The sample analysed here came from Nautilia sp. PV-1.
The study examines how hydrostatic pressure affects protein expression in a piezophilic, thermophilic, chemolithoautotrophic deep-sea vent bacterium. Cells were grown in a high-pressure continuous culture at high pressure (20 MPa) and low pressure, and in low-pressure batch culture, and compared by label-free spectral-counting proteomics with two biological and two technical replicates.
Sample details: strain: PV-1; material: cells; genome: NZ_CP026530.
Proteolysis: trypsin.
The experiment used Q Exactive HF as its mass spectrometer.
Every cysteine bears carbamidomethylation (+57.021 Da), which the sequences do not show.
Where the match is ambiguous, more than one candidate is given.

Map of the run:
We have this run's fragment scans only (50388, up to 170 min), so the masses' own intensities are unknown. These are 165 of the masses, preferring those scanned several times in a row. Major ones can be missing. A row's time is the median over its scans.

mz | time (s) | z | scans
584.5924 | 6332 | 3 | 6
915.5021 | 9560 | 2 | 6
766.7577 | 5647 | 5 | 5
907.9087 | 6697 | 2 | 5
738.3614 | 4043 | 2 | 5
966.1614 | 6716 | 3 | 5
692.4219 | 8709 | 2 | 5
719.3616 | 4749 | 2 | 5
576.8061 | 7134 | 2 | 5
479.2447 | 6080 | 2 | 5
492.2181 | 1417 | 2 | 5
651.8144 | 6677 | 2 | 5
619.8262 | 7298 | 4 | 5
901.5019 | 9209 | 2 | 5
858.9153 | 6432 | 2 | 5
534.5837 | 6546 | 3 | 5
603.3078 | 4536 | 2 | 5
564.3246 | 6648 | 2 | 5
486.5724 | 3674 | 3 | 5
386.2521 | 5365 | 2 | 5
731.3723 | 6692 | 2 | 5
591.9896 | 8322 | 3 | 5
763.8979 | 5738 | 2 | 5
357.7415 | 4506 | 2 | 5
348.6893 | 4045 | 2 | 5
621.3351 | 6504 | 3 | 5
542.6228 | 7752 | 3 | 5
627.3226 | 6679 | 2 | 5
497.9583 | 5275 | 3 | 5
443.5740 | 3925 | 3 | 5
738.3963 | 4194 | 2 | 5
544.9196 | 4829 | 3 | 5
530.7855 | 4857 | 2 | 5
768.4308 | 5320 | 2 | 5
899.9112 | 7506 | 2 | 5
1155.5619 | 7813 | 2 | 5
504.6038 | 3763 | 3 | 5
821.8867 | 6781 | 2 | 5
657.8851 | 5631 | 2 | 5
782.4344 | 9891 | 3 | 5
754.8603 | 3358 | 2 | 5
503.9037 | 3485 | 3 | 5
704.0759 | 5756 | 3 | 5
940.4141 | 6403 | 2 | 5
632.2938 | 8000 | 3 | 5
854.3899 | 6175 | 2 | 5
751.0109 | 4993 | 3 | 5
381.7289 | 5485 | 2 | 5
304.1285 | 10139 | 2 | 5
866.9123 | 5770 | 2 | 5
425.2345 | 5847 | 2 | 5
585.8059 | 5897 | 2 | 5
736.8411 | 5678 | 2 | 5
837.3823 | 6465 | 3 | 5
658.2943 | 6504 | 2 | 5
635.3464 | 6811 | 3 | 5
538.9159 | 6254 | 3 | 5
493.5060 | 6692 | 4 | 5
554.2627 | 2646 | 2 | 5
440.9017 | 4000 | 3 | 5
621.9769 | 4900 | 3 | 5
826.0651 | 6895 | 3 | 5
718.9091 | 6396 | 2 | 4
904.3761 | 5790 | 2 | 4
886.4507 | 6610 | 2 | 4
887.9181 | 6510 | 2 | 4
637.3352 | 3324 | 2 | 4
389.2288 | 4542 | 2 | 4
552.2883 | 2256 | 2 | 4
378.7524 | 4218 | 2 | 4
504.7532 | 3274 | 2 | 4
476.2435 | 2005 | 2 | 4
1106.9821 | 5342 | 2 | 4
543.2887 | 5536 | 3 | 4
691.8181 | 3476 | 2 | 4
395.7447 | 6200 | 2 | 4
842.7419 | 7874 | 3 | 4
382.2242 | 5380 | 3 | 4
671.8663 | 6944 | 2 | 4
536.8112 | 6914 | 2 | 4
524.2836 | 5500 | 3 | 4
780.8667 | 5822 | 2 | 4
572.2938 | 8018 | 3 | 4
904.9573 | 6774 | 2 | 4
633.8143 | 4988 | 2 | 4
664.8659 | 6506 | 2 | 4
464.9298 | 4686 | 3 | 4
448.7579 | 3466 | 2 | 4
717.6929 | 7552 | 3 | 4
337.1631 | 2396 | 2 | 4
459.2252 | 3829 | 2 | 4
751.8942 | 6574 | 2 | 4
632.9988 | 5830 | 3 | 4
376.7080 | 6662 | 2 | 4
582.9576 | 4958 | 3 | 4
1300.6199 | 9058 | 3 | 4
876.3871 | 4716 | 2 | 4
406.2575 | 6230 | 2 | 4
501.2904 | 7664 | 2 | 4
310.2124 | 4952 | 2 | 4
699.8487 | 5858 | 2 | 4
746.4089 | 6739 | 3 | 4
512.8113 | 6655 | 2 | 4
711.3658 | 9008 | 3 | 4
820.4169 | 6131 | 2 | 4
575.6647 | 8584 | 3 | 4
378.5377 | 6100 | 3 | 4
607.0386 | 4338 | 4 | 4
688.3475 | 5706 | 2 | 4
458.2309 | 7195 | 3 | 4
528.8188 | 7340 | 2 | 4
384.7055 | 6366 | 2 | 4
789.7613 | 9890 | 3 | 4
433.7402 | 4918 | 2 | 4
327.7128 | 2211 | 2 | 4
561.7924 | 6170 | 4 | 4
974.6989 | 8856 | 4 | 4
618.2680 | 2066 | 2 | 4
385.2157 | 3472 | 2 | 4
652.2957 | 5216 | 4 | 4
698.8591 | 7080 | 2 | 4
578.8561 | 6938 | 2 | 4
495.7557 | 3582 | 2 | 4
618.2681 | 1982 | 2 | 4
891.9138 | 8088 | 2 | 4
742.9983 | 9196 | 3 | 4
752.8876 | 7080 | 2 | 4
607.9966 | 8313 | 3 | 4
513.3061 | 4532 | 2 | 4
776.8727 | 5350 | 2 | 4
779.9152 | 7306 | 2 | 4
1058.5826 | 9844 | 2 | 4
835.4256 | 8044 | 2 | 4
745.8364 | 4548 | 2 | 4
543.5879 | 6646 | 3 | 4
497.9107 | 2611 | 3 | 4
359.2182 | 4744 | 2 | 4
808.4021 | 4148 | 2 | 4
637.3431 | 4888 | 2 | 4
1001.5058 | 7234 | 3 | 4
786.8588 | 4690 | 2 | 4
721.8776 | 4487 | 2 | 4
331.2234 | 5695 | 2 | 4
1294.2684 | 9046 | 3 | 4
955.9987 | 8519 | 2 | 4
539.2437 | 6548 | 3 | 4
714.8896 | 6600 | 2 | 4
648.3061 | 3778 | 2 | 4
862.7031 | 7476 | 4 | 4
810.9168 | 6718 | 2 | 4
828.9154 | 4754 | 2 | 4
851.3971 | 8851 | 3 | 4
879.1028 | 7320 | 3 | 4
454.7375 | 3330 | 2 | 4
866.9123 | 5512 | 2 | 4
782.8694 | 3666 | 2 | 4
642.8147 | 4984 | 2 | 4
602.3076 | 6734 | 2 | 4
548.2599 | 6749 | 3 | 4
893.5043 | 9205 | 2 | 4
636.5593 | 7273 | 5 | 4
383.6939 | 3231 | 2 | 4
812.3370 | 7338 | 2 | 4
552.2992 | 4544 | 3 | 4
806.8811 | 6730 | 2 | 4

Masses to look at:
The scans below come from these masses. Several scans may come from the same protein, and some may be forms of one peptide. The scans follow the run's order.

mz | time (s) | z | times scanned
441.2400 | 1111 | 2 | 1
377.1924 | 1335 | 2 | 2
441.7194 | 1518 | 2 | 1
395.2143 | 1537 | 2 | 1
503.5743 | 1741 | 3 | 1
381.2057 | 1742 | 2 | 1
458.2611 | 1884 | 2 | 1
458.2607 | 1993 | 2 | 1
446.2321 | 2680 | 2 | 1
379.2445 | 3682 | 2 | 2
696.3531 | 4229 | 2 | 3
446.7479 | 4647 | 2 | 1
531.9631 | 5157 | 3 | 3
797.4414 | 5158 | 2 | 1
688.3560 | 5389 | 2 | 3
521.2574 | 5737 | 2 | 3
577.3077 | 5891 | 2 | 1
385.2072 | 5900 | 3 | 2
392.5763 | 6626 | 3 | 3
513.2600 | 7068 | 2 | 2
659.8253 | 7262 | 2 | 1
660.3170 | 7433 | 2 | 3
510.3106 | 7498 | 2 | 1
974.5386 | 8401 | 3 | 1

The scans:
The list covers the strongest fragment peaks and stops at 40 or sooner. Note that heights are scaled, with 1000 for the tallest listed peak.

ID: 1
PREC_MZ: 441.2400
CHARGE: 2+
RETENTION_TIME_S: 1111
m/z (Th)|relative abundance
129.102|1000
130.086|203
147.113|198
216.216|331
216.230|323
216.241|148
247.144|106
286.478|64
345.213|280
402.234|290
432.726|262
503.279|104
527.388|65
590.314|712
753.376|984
Ion assignments: 147.113 y1 +K | 345.213 y3 +PT | 402.234 y4 +G | 503.279 y5 +T | 590.314 y6 +S | 753.376 y7 +Y | 129.102 y1-H2O | 130.086 y1-NH3 | 432.726 p-NH3++
Matches:
  KYSTGPTK - firm, 99%

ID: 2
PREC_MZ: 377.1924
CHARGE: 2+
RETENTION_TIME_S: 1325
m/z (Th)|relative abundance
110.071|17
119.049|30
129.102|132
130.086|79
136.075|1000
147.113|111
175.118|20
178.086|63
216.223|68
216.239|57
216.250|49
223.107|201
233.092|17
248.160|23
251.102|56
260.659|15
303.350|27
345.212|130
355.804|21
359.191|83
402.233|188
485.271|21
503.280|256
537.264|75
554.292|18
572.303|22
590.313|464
Against scan 1, this peptide measures about 128.10 Da lighter. Recurring here: that scan's y1, y3, y4, y5 and y6.
Ion assignments: 147.113 y1 +K | 248.160 y2 +T | 345.212 y3 +P | 402.233 y4 +G | 503.280 y5 +T | 590.313 y6 +S | 251.102 b2 +YS | 129.102 y1-H2O | 130.086 y1-NH3 | 485.271 y5-H2O | 572.303 y6-H2O | 233.092 b2-H2O | 223.107 a2 | 136.075 Y immonium
Matches:
  YSTGPTK - firm, 99%

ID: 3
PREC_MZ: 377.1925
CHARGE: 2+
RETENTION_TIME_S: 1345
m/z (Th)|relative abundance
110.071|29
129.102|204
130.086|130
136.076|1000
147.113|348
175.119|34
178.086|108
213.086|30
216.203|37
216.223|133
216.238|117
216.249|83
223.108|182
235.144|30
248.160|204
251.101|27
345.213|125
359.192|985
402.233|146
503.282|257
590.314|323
Same precursor as scan 2 and at about the same time. The peaks in common include scan 2's b2, y1, y2, y3, y4, y5 and y6.
Ion assignments: 147.113 y1 +K | 248.160 y2 +T | 345.213 y3 +P | 402.233 y4 +G | 503.282 y5 +T | 590.314 y6 +S | 251.101 b2 +YS | 129.102 y1-H2O | 130.086 y1-NH3 | 223.108 a2 | 136.076 Y immonium
Matches:
  YSTGPTK - firm, 99%

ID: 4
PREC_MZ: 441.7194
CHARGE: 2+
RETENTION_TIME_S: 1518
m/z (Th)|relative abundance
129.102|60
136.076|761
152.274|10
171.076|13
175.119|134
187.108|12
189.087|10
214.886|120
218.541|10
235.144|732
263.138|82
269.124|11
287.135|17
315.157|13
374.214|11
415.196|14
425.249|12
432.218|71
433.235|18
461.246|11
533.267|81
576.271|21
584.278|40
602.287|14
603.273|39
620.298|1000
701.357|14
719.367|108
Ion assignments: 175.119 y1 +R | 432.218 y4 +GAE | 533.267 y5 +T | 620.298 y6 +S | 719.367 y7 +V | 263.138 b2 +YV | 287.135 y2-NH3 | 415.196 y4-NH3 | 602.287 y6-H2O | 603.273 y6-NH3 | 701.357 y7-H2O | 235.144 a2 | 171.076 int. ST-H2O | 187.108 int. VS | 189.087 int. ST | 136.076 Y immonium
Matches:
  YVSTGAER - firm, 99%

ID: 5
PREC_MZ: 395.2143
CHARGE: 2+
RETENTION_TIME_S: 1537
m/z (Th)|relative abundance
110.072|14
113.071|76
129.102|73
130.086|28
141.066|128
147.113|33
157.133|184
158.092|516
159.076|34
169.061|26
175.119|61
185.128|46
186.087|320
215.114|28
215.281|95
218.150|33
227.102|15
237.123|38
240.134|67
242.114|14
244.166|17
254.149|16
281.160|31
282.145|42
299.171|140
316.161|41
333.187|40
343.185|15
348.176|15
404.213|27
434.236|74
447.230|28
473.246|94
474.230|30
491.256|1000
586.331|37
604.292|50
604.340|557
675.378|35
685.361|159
Ion assignments: 175.119 y1 +R | 333.187 y3 +TG | 434.236 y4 +T | 491.256 y5 +G | 604.340 y6 +I | 675.378 y7 +A | 186.087 b2 +NA | 299.171 b3 +I | 215.114 y2-NH3 | 316.161 y3-NH3 | 473.246 y5-H2O | 474.230 y5-NH3 | 237.123 y5-H2O++ | 586.331 y6-H2O | 169.061 b2-NH3 | 281.160 b3-H2O | 282.145 b3-NH3 | 158.092 a2 | 141.066 int. GT-H2O | 157.133 int. AI-CO | 159.076 int. GT | 185.128 int. AI
Matches:
  NAIGTTGR - firm, 99%

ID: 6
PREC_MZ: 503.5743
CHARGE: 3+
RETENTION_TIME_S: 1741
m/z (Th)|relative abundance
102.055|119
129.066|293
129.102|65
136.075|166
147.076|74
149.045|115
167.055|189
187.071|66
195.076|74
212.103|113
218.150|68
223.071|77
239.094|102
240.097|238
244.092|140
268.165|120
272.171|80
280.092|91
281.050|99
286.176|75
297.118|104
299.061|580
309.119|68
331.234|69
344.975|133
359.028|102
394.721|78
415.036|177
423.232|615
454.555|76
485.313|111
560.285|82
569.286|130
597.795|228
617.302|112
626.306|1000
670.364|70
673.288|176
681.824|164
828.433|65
Ion assignments: 272.171 y2 +PR | 394.721 y7++ | 423.232 y8++ +G | 569.286 y10++ +EY | 597.795 y11++ +G | 626.306 y12++ +G | 670.364 y6-NH3 | 828.433 y8-NH3 | 560.285 y10-H2O++ | 617.302 y12-H2O++ | 681.824 y13-NH3++ | 240.097 b2-H2O | 297.118 b3-H2O | 102.055 a1 | 187.071 int. GE | 244.092 int. GGE | 136.075 Y immonium
Matches:
  EQGGEYGTTTGRPR - good, 90%

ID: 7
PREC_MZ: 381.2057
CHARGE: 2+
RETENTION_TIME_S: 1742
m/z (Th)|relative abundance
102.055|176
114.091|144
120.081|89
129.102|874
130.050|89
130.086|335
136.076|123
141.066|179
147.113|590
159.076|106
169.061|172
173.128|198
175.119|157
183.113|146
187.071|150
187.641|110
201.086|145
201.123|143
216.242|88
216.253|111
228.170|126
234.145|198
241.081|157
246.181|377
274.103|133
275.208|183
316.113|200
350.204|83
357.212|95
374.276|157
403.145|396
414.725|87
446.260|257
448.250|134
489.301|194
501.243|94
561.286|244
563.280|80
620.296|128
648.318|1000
Ion assignments: 147.113 y1 +K | 246.181 y2 +V | 446.260 y4 +AE | 561.286 y5 +D | 648.318 y6 +S | 201.123 b2 +IS | 129.102 y1-H2O | 130.086 y1-NH3 | 228.170 y2-H2O | 357.212 y3-H2O | 183.113 b2-H2O | 173.128 a2 | 159.076 int. DA-CO | 187.071 int. DA | 201.086 int. AE | 274.103 int. SDA | 316.113 int. DAE | 403.145 int. SDAE | 102.055 E immonium
Matches:
  ISDAEVK - good, 90%

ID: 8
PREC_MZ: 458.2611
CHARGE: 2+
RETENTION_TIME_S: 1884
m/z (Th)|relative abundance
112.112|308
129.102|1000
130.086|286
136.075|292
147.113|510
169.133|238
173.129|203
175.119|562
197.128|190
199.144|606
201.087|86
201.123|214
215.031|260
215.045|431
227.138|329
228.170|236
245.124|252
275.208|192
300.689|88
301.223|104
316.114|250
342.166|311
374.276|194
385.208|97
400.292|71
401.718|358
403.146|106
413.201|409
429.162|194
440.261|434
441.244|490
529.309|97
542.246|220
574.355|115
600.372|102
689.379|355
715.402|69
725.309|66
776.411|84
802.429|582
Ion assignments: no assignments
Matches: unknown

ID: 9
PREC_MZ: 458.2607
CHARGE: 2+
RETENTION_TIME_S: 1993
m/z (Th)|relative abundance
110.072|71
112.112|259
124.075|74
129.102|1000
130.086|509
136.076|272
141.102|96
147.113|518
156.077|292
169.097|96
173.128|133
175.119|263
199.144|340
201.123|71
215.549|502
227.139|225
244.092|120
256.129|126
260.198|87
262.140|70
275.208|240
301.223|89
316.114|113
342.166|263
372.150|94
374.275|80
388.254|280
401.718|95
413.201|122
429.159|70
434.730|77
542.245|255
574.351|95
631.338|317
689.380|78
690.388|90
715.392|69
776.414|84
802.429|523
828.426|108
Ion assignments: 147.113 y1 +K | 275.208 y2 +K | 374.275 y3 +V | 574.351 y5 +AE | 689.380 y6 +D | 776.414 y7 +S | 227.139 b2 +(+26)-IS | 342.166 b3 +D | 413.201 b4 +A | 542.245 b5 +E | 129.102 y1-H2O | 130.086 y1-NH3 | 112.112 a1 | 199.144 a2 | 316.114 int. DAE
Matches:
  (+26)-ISDAEVKK - fair, 65%

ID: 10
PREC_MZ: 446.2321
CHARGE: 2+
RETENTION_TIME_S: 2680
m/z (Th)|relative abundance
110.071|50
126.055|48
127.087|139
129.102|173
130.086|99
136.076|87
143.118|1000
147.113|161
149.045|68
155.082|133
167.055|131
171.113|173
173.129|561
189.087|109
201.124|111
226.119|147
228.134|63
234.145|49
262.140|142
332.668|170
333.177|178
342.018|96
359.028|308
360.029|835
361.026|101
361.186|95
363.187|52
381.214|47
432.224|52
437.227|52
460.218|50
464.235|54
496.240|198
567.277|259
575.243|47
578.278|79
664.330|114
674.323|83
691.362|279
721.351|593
Ion assignments: 147.113 y1 +K | 262.140 y2 +D | 333.177 y3 +A | 496.240 y4 +Y | 567.277 y5 +A | 664.330 y6 +P | 332.668 y6++ | 721.351 y7 +G | 171.113 b2 +GI | 228.134 b3 +G | 129.102 y1-H2O | 130.086 y1-NH3 | 143.118 a2 | 437.227 p-H2O++ | 127.087 int. GP-CO | 155.082 int. GP | 226.119 int. GPA | 136.076 Y immonium
Matches:
  GIGPAYADK - firm, 99%

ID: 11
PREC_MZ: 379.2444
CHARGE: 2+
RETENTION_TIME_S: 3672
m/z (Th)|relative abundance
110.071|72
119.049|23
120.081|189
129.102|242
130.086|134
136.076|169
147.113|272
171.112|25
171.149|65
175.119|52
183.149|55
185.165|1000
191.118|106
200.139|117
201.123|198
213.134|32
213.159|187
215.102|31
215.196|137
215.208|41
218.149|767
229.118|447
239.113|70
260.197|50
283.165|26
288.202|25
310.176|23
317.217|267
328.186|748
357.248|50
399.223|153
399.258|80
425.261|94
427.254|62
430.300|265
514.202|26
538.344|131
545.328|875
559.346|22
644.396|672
Ion assignments: 147.113 y1 +K | 218.149 y2 +A | 317.217 y3 +V | 430.300 y4 +L | 545.328 y5 +D | 644.396 y6 +V | 213.159 b2 +IV | 328.186 b3 +D | 129.102 y1-H2O | 130.086 y1-NH3 | 200.139 y2-H2O | 201.123 y2-NH3 | 310.176 b3-H2O | 185.165 a2 | 171.112 int. VA | 215.102 int. VD | 229.118 int. DL | 399.223 int. DLVA | 427.254 int. VDLV
Matches:
  IVDLVAK - firm, 99%

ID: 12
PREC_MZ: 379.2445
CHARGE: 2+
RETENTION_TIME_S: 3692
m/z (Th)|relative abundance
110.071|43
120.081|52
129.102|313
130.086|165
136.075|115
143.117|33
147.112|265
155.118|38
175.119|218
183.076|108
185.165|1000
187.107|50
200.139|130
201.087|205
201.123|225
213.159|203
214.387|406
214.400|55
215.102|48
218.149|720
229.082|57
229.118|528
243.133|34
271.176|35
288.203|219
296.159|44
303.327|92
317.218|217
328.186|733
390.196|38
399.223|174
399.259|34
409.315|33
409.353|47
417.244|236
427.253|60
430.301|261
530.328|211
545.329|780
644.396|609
The same precursor as scan 11 and at about the same time. Shared peaks include scan 11's b2, b3, y1, y2, y3, y4, y5 and y6.
Ion assignments: 147.112 y1 +K | 218.149 y2 +A | 317.218 y3 +V | 430.301 y4 +L | 545.329 y5 +D | 644.396 y6 +V | 213.159 b2 +IV | 328.186 b3 +D | 129.102 y1-H2O | 130.086 y1-NH3 | 200.139 y2-H2O | 201.123 y2-NH3 | 185.165 a2 | 187.107 int. VD-CO | 215.102 int. VD | 229.118 int. DL | 399.223 int. DLVA | 427.253 int. VDLV
Matches:
  IVDLVAK - firm, 99%

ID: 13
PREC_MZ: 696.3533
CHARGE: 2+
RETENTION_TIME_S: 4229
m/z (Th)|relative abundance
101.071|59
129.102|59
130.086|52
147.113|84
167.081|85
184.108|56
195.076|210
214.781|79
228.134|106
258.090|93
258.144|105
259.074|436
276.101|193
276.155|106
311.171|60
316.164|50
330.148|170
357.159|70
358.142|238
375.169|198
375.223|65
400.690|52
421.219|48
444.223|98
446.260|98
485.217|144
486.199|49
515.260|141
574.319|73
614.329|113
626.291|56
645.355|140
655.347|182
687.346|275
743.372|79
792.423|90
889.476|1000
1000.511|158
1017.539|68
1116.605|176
Ion assignments: 147.113 y1 +K | 574.319 y5 | 645.355 y6 +A | 792.423 y7 +F | 889.476 y8 +P | 1017.539 y9 +Q | 1116.605 y10 +V | 276.101 b2 +QM(ox) | 375.169 b3 +V | 129.102 y1-H2O | 130.086 y1-NH3 | 1000.511 y9-NH3 | 258.090 b2-H2O | 259.074 b2-NH3 | 311.171 b3-CH4SO | 357.159 b3-H2O | 358.142 b3-NH3 | 485.217 b4-H2O | 486.199 b4-NH3 | 101.071 a1 | 687.346 p-H2O++ | 228.134 int. VQ | 316.164 int. PFA | 444.223 int. QPFA
Matches:
  QM(ox)VQPFAE(me)AVNK - fair, 70%

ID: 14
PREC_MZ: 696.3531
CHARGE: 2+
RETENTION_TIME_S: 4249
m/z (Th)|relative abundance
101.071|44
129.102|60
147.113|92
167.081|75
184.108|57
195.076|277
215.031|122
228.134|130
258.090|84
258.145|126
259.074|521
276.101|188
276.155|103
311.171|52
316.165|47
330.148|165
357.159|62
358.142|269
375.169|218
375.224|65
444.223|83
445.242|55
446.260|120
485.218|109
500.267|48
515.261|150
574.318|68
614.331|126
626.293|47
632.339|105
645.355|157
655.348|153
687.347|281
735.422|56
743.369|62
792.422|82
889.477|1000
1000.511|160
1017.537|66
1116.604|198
Ion assignments: 147.113 y1 +K | 574.318 y5 | 645.355 y6 +A | 792.422 y7 +F | 889.477 y8 +P | 445.242 y8++ | 1017.537 y9 +Q | 1116.604 y10 +V | 276.101 b2 +QM(ox) | 375.169 b3 +V | 129.102 y1-H2O | 1000.511 y9-NH3 | 500.267 y9-H2O++ | 258.090 b2-H2O | 259.074 b2-NH3 | 311.171 b3-CH4SO | 357.159 b3-H2O | 358.142 b3-NH3 | 485.218 b4-H2O | 101.071 a1 | 687.347 p-H2O++ | 228.134 int. VQ | 316.165 int. PFA | 444.223 int. QPFA
Matches:
  QM(ox)VQPFAE(me)AVNK - fair, 70%

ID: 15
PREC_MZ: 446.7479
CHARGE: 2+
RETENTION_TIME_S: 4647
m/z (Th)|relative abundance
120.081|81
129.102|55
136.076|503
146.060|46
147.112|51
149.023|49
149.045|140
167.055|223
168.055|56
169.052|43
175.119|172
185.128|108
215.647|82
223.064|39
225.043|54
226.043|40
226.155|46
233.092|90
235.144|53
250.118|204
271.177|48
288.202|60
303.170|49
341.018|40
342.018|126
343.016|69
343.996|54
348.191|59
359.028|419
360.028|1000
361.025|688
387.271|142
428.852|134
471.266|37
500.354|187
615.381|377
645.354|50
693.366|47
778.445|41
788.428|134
Ion assignments: 175.119 y1 +R | 288.202 y2 +I | 387.271 y3 +V | 500.354 y4 +I | 615.381 y5 +D | 778.445 y6 +Y | 271.177 y2-NH3 | 250.118 a2 | 136.076 Y immonium
Matches:
  NYDIVIR - firm, 99%

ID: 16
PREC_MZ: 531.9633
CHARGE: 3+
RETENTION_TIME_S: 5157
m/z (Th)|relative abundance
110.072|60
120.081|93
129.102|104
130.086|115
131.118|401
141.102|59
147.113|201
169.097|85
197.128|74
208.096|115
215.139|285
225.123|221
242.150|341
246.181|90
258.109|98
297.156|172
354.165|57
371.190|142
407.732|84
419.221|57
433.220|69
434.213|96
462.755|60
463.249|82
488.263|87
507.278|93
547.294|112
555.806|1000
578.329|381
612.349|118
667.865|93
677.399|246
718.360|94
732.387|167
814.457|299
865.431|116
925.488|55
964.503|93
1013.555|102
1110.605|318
Ion assignments: no assignments
Matches: unknown

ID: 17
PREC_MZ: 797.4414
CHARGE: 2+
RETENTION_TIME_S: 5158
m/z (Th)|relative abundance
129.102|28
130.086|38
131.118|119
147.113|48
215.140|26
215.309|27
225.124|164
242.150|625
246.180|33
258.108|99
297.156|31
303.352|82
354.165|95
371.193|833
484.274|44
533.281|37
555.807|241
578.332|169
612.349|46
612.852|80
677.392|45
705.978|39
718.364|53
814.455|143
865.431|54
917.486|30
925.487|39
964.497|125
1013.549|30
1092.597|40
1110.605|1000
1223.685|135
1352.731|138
Ion assignments: no assignments
Matches: no confident match

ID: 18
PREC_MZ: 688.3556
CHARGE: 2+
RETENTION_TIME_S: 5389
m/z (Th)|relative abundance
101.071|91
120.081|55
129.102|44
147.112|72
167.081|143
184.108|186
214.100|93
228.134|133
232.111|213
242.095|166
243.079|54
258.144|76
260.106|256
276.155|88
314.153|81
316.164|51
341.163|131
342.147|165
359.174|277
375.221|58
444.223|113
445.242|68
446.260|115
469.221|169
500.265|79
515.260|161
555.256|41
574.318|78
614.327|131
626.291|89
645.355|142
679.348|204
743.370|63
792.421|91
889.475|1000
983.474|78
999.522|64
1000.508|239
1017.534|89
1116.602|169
Ion assignments: 147.112 y1 +K | 574.318 y5 | 645.355 y6 +A | 792.421 y7 +F | 889.475 y8 +P | 445.242 y8++ | 1017.534 y9 +Q | 1116.602 y10 +V | 260.106 b2 +QM | 359.174 b3 +V | 129.102 y1-H2O | 999.522 y9-H2O | 1000.508 y9-NH3 | 500.265 y9-H2O++ | 242.095 b2-H2O | 243.079 b2-NH3 | 341.163 b3-H2O | 342.147 b3-NH3 | 469.221 b4-H2O | 101.071 a1 | 232.111 a2 | 679.348 p-H2O++ | 228.134 int. VQ | 316.164 int. PFA | 444.223 int. QPFA | 120.081 F immonium
Matches:
  QMVQPFAE(me)AVNK - fair, 70%

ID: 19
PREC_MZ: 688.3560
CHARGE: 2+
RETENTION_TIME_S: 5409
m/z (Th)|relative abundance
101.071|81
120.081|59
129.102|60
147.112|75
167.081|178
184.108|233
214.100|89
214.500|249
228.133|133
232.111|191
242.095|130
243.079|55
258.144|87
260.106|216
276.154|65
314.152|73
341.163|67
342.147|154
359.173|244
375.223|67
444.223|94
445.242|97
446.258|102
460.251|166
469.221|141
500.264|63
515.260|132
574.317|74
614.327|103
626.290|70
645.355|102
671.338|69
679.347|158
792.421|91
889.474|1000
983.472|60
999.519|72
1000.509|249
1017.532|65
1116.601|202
Ion assignments: 147.112 y1 +K | 574.317 y5 | 645.355 y6 +A | 792.421 y7 +F | 889.474 y8 +P | 445.242 y8++ | 1017.532 y9 +Q | 1116.601 y10 +V | 260.106 b2 +QM | 359.173 b3 +V | 129.102 y1-H2O | 999.519 y9-H2O | 1000.509 y9-NH3 | 500.264 y9-H2O++ | 242.095 b2-H2O | 243.079 b2-NH3 | 341.163 b3-H2O | 342.147 b3-NH3 | 469.221 b4-H2O | 101.071 a1 | 232.111 a2 | 679.347 p-H2O++ | 228.133 int. VQ | 444.223 int. QPFA | 120.081 F immonium
Matches:
  QMVQPFAE(me)AVNK - fair, 70%

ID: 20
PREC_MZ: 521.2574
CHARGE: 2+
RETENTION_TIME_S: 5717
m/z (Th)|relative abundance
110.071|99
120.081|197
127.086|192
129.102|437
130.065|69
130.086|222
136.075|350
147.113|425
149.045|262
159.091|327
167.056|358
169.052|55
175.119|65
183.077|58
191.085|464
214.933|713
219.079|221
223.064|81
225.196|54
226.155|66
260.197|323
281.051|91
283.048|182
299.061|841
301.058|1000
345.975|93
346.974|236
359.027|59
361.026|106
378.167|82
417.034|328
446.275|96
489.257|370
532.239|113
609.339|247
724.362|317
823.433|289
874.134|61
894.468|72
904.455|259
Ion assignments: 147.113 y1 +K | 260.197 y2 +L | 446.275 y3 +W | 609.339 y4 +Y | 724.362 y5 +D | 823.433 y6 +V | 894.468 y7 +A | 219.079 b2 +M(ox)A | 129.102 y1-H2O | 130.086 y1-NH3 | 532.239 b5-CH4SO | 191.085 a2 | 489.257 p-CH4SO++ | 378.167 int. VDY | 136.075 Y immonium | 159.091 W immonium
Matches:
  M(ox)AVDYWLK - firm, 99%

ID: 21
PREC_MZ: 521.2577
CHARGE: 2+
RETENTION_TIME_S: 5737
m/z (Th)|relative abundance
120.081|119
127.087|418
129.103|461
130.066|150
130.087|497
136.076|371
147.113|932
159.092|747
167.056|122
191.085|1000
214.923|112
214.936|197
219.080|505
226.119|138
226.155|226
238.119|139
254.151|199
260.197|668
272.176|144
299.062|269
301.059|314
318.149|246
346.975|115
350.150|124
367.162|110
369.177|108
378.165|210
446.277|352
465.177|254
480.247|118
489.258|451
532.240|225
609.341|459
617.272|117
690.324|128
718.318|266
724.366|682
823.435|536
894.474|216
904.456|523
The same precursor as scan 20 and at about the same time. Recurring here: that scan's b2, y1, y2, y3, y4, y5, y6 and y7.
Ion assignments: 147.113 y1 +K | 260.197 y2 +L | 446.277 y3 +W | 609.341 y4 +Y | 724.366 y5 +D | 823.435 y6 +V | 894.474 y7 +A | 219.080 b2 +M(ox)A | 318.149 b3 +V | 129.103 y1-H2O | 130.087 y1-NH3 | 254.151 b3-CH4SO | 369.177 b4-CH4SO | 532.240 b5-CH4SO | 718.318 b6-CH4SO | 191.085 a2 | 489.258 p-CH4SO++ | 350.150 int. YW | 378.165 int. VDY | 465.177 int. DYW | 136.076 Y immonium | 159.092 W immonium
Matches:
  M(ox)AVDYWLK - firm, 99%

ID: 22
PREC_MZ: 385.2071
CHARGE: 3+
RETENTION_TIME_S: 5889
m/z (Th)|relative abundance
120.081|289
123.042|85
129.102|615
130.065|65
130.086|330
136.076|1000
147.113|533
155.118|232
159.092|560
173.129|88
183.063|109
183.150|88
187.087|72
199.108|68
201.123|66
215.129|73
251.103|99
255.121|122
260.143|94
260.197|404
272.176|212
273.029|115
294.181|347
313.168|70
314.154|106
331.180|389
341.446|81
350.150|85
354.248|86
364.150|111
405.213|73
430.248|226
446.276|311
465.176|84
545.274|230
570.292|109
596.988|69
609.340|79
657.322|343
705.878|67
Compared with scan 21, this peptide measures about 112.10 Da heavier. Shared peaks include that scan's y1, y2, y3 and y4. Moved by the same mass: scan 21's b2 to 331.180 (b3 here), b3 to 430.248 (b4 here).
Ion assignments: 147.113 y1 +K | 260.197 y2 +L | 446.276 y3 +W | 609.340 y4 +Y | 260.143 b2 +KM | 331.180 b3 +A | 430.248 b4 +V | 545.274 b5 +D | 129.102 y1-H2O | 130.086 y1-NH3 | 215.129 y3-NH3++ | 313.168 b3-H2O | 314.154 b3-NH3 | 350.150 int. YW | 465.176 int. DYW | 136.076 Y immonium | 159.092 W immonium
Matches:
  KMAVDYWLK - firm, 99%

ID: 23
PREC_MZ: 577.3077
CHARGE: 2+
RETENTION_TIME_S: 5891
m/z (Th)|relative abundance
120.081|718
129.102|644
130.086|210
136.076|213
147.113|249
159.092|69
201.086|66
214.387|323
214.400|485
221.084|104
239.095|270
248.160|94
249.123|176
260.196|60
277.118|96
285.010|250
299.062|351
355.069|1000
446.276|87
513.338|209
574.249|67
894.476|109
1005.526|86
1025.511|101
Same neutral mass as scan 22, in a different charge state and at about the same time. The peaks in common include scan 22's y1, y2 and y3.
Ion assignments: 147.113 y1 +K | 260.196 y2 +L | 446.276 y3 +W | 894.476 y7 | 1025.511 y8 +M | 129.102 y1-H2O | 130.086 y1-NH3 | 136.076 Y immonium | 159.092 W immonium
Matches:
  KMAVDYWLK - firm, 99%

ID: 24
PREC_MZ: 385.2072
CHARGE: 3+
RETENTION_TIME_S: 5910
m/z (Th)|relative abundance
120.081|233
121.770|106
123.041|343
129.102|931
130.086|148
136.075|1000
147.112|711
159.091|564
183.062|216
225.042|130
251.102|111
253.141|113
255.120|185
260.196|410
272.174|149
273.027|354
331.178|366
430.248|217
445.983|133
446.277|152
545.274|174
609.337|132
Same precursor as scan 22 and at about the same time. The peaks in common include that scan's b3, b4, b5, y1, y2, y3 and y4.
Ion assignments: 147.112 y1 +K | 260.196 y2 +L | 446.277 y3 +W | 609.337 y4 +Y | 331.178 b3 +KMA | 430.248 b4 +V | 545.274 b5 +D | 129.102 y1-H2O | 130.086 y1-NH3 | 136.075 Y immonium | 159.091 W immonium
Matches:
  KMAVDYWLK - firm, 99%

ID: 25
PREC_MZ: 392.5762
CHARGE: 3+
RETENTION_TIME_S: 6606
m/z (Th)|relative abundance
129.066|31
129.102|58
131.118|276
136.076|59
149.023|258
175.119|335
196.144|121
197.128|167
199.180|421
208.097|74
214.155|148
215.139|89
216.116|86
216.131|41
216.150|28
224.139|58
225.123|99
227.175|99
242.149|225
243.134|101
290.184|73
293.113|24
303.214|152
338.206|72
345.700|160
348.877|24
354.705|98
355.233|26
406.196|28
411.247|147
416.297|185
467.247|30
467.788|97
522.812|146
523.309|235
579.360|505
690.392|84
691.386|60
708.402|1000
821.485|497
Ion assignments: 175.119 y1 +R | 303.214 y2 +K | 416.297 y3 +L | 579.360 y4 +Y | 290.184 y4++ | 708.402 y5 +E | 354.705 y5++ | 821.485 y6 +I | 411.247 y6++ | 467.788 y7++ +I | 242.149 b2 +LQ | 355.233 b3 +I | 690.392 y5-H2O | 345.700 y5-H2O++ | 522.812 y8-H2O++ | 523.309 y8-NH3++ | 224.139 b2-H2O | 225.123 b2-NH3 | 338.206 b3-NH3 | 214.155 a2 | 199.180 int. II-CO | 215.139 int. IE-CO | 227.175 int. II | 243.134 int. IE | 293.113 int. EY | 406.196 int. IEY | 136.076 Y immonium
Matches:
  LQIIEYLKR - firm, 99%

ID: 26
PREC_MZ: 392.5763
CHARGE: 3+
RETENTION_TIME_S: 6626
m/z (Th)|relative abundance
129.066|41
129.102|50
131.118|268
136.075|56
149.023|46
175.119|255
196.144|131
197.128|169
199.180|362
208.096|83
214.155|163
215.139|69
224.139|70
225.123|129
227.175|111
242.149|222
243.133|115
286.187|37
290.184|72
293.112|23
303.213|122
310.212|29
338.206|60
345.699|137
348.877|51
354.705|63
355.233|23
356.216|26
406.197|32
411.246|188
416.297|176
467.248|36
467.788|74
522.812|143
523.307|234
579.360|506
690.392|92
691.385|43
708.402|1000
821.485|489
Same precursor as scan 25 and at about the same time. Shared peaks include scan 25's y3, y4, y4++, y5, y5++, y6, y6++ and y7++.
Ion assignments: 175.119 y1 +R | 303.213 y2 +K | 416.297 y3 +L | 579.360 y4 +Y | 290.184 y4++ | 708.402 y5 +E | 354.705 y5++ | 821.485 y6 +I | 411.246 y6++ | 467.788 y7++ +I | 242.149 b2 +LQ | 355.233 b3 +I | 286.187 y2-NH3 | 690.392 y5-H2O | 345.699 y5-H2O++ | 522.812 y8-H2O++ | 523.307 y8-NH3++ | 224.139 b2-H2O | 225.123 b2-NH3 | 338.206 b3-NH3 | 214.155 a2 | 199.180 int. II-CO | 215.139 int. IE-CO | 227.175 int. II | 243.133 int. IE | 293.112 int. EY | 356.216 int. IIE | 406.197 int. IEY | 136.075 Y immonium
Matches:
  LQIIEYLKR - firm, 99%

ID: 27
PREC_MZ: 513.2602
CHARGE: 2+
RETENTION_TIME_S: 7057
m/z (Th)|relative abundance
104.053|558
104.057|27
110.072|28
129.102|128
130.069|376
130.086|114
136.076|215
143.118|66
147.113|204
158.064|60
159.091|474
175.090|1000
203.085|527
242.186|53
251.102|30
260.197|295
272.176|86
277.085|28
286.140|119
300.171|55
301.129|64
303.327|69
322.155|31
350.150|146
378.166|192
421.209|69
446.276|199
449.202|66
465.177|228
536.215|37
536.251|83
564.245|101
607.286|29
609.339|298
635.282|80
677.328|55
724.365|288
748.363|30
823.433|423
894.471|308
Compared with scan 20, this peptide measures about 15.99 Da lighter. The peaks in common include scan 20's y1, y2, y3, y4, y5, y6 and y7. Moved by the same mass: scan 20's b2 to 203.085.
Ion assignments: 147.113 y1 +K | 260.197 y2 +L | 446.276 y3 +W | 609.339 y4 +Y | 724.365 y5 +D | 823.433 y6 +V | 894.471 y7 +A | 203.085 b2 +MA | 129.102 y1-H2O | 130.086 y1-NH3 | 242.186 y2-H2O | 175.090 a2 | 272.176 int. WL-CO | 286.140 int. AVD | 300.171 int. WL | 322.155 int. YW-CO | 350.150 int. YW | 378.166 int. VDY | 449.202 int. AVDY | 465.177 int. DYW | 564.245 int. VDYW | 104.053 M immonium | 136.076 Y immonium | 159.091 W immonium
Matches:
  MAVDYWLK - firm, 99%

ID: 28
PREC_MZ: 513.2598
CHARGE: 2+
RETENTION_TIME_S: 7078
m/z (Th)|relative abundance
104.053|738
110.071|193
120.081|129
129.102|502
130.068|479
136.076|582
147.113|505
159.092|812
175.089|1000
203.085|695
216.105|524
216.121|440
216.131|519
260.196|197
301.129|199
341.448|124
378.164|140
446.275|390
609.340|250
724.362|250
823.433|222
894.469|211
Same precursor as scan 27 and at about the same time. The peaks in common include that scan's b2, y1, y2, y3, y4, y5, y6 and y7.
Ion assignments: 147.113 y1 +K | 260.196 y2 +L | 446.275 y3 +W | 609.340 y4 +Y | 724.362 y5 +D | 823.433 y6 +V | 894.469 y7 +A | 203.085 b2 +MA | 129.102 y1-H2O | 175.089 a2 | 378.164 int. VDY | 104.053 M immonium | 136.076 Y immonium | 159.092 W immonium
Matches:
  MAVDYWLK - firm, 99%

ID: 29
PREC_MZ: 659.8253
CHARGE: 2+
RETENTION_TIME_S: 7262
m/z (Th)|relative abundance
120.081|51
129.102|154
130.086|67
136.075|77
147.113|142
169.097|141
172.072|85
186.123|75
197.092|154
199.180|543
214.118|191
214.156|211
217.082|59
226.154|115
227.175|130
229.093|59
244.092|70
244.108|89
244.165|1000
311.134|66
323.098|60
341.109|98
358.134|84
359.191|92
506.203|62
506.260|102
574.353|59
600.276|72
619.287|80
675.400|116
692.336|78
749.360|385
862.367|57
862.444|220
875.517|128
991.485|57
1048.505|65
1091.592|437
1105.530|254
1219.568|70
Ion assignments: 147.113 y1 +K | 244.165 y2 +P | 359.191 y3 +D | 506.260 y4 +F | 692.336 y5 +W | 749.360 y6 +G | 862.444 y7 +L | 991.485 y8 +E | 1048.505 y9 +G | 1105.530 y10 +G | 1219.568 y11 +N | 214.118 b2 +VN | 129.102 y1-H2O | 130.086 y1-NH3 | 226.154 y2-H2O | 197.092 b2-NH3 | 311.134 b4-NH3 | 186.123 a2 | 172.072 int. NG | 229.093 int. NGG | 244.092 int. GGE | 244.108 int. GW | 358.134 int. NGGE | 506.203 int. GWFD | 120.081 F immonium
Matches:
  VNGGELGWFDPK - firm, 99%

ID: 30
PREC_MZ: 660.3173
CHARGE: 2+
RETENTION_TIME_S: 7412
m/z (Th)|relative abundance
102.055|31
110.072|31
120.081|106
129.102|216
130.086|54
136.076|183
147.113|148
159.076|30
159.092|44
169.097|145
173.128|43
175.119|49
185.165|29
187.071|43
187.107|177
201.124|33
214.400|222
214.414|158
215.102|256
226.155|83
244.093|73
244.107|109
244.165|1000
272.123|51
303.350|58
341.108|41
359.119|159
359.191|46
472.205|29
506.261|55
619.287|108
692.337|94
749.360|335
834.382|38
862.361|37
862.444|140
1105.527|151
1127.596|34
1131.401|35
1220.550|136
Relative to scan 29, the neutral mass is about 0.98 Da heavier. The peaks in common include scan 29's y1, y2, y3, y4, y5, y6, y7 and y10. Moved by the same mass: scan 29's b2 to 215.102, y11 to 1220.550.
Ion assignments: 147.113 y1 +K | 244.165 y2 +P | 359.191 y3 +D | 506.261 y4 +F | 692.337 y5 +W | 749.360 y6 +G | 862.444 y7 +L | 1105.527 y10 +GGE | 1220.550 y11 +N(deam) | 215.102 b2 +VN(deam) | 272.123 b3 +G | 129.102 y1-H2O | 130.086 y1-NH3 | 226.155 y2-H2O | 187.107 a2 | 159.076 int. GE-CO | 187.071 int. GE | 244.093 int. GGE | 244.107 int. GW | 359.119 int. N(deam)GGE | 102.055 E immonium | 120.081 F immonium | 159.092 W immonium
Matches:
  VN(deam)GGELGWFDPK - firm, 99%

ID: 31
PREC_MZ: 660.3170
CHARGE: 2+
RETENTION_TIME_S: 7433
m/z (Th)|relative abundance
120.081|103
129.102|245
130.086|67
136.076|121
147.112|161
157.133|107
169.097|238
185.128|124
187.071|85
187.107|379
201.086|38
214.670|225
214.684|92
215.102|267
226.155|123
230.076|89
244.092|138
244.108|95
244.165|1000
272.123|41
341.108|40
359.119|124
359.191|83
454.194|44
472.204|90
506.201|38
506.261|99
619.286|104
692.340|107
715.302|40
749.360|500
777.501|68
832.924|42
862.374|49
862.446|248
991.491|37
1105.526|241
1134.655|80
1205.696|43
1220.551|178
The same precursor as scan 30 and at about the same time. Recurring here: scan 30's y2, y3, y4, y5, y6, y7, y10 and y11.
Ion assignments: 147.112 y1 +K | 244.165 y2 +P | 359.191 y3 +D | 506.261 y4 +F | 692.340 y5 +W | 749.360 y6 +G | 862.446 y7 +L | 991.491 y8 +E | 1105.526 y10 +GG | 1220.551 y11 +N(deam) | 215.102 b2 +VN(deam) | 272.123 b3 +G | 129.102 y1-H2O | 130.086 y1-NH3 | 226.155 y2-H2O | 187.107 a2 | 187.071 int. GE | 230.076 int. N(deam)GG | 244.092 int. GGE | 244.108 int. GW | 359.119 int. N(deam)GGE | 506.201 int. GWFD | 120.081 F immonium
Matches:
  VN(deam)GGELGWFDPK - firm, 99%

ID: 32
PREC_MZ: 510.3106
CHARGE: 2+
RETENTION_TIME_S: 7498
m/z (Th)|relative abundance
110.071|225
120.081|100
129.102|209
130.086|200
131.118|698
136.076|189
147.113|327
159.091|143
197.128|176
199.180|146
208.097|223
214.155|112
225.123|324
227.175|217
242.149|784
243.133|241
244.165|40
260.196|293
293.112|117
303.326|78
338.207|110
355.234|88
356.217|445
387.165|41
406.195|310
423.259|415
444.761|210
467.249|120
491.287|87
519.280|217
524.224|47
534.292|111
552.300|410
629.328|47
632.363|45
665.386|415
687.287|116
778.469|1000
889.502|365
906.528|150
Relative to scan 25, this peptide measures about 156.10 Da lighter. Recurring here: that scan's b2 and b3. Moved by the same mass: scan 25's y2 to 147.113 (y1 here), y3 to 260.196 (y2 here), y4 to 423.259 (y3 here), y5 to 552.300 (y4 here), y6 to 665.386 (y5 here).
Ion assignments: 147.113 y1 +K | 260.196 y2 +L | 423.259 y3 +Y | 552.300 y4 +E | 665.386 y5 +I | 778.469 y6 +I | 906.528 y7 +Q | 242.149 b2 +LQ | 355.234 b3 +I | 129.102 y1-H2O | 130.086 y1-NH3 | 534.292 y4-H2O | 889.502 y7-NH3 | 444.761 y7-H2O++ | 225.123 b2-NH3 | 338.207 b3-NH3 | 214.155 a2 | 199.180 int. II-CO | 227.175 int. II | 243.133 int. IE | 293.112 int. EY | 356.217 int. IIE | 406.195 int. IEY | 519.280 int. IIEY | 136.076 Y immonium
Matches:
  LQIIEYLK - firm, 99%

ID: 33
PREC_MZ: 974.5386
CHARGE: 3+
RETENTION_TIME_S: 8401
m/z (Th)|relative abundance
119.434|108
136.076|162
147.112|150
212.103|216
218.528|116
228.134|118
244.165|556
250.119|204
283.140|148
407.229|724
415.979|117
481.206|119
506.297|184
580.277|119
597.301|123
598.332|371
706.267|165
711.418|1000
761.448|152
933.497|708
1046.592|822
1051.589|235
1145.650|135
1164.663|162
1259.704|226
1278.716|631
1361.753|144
Ion assignments: 147.112 y1 +K | 244.165 y2 +P | 407.229 y3 +Y | 506.297 y4 +V | 761.448 y7 +GVV | 933.497 y9 +GN(deam) | 1046.592 y10 +I | 1145.650 y11 +V | 1259.704 y12 +N | 598.332 b5 | 711.418 b6 +L | 1051.589 b10 | 1164.663 b11 +L | 1278.716 b12 +N | 212.103 int. NP | 228.134 int. LN | 283.140 int. PNA | 597.301 int. PNATNV | 136.076 Y immonium
Matches:
  YALHLLPSGVLNPNATNVIGN(deam)GVVVYPK picked at isotope +1 - good, 90%

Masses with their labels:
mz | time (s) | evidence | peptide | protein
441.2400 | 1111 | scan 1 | KYSTGPTK | peptidylprolyl isomerase (B9L8T5)
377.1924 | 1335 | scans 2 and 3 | YSTGPTK | peptidylprolyl isomerase (B9L8T5)
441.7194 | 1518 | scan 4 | YVSTGAER | purA
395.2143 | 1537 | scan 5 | NAIGTTGR | purA
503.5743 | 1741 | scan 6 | EQGGEYGTTTGRPR | purA
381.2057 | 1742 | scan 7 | ISDAEVK | peptidylprolyl isomerase (B9L8T5)
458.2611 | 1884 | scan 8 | unassigned | -
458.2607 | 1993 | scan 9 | (+26)-ISDAEVKK (uncertain) | peptidylprolyl isomerase (B9L8T5), if the peptide is right
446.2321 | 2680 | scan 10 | GIGPAYADK | purA
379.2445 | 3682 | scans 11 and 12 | IVDLVAK | purA
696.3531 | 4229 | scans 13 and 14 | QM(ox)VQPFAE(me)AVNK (uncertain) | peptidylprolyl isomerase (B9L8T5), if the peptide is right
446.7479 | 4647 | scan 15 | NYDIVIR | purA
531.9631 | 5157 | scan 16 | unassigned | -
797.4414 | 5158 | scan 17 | unassigned | -
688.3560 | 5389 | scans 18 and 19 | QMVQPFAE(me)AVNK (uncertain) | peptidylprolyl isomerase (B9L8T5), if the peptide is right
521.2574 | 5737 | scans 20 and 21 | M(ox)AVDYWLK | peptidylprolyl isomerase (B9L8T5)
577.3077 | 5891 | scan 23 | KMAVDYWLK | peptidylprolyl isomerase (B9L8T5)
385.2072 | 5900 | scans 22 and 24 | KMAVDYWLK | peptidylprolyl isomerase (B9L8T5)
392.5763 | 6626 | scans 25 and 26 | LQIIEYLKR | peptidylprolyl isomerase (B9L8T5)
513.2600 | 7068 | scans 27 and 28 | MAVDYWLK | peptidylprolyl isomerase (B9L8T5)
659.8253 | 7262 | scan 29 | VNGGELGWFDPK | peptidylprolyl isomerase (B9L8T5)
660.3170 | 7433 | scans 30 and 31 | VN(deam)GGELGWFDPK | peptidylprolyl isomerase (B9L8T5)
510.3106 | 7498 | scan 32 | LQIIEYLK | peptidylprolyl isomerase (B9L8T5)
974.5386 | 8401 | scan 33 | YALHLLPSGVLNPNATNVIGN(deam)GVVVYPK picked at isotope +1 | purA

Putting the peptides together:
- Scans 1, 2, 3, 7, 20, 21, 22, 23, 24, 25, 26, 27, 28, 29, 30, 31 and 32: 8 peptides of peptidylprolyl isomerase (NAMH_0627, B9L8T5, Nautilia profundicola). These scans cover residues 111-119, 127-133, 188-207 and 257-265 of its 286 residues. Scans 9, 13, 14, 18 and 19 may belong here too.
- Scans 4, 5, 6, 10, 11, 12, 15 and 33: 7 peptides of Adenylosuccinate synthetase (purA, B9L6S4, Nautilia profundicola). These scans cover residues 18-31, 49-76, 120-136, 285-298 and 400-407 of its 413 residues.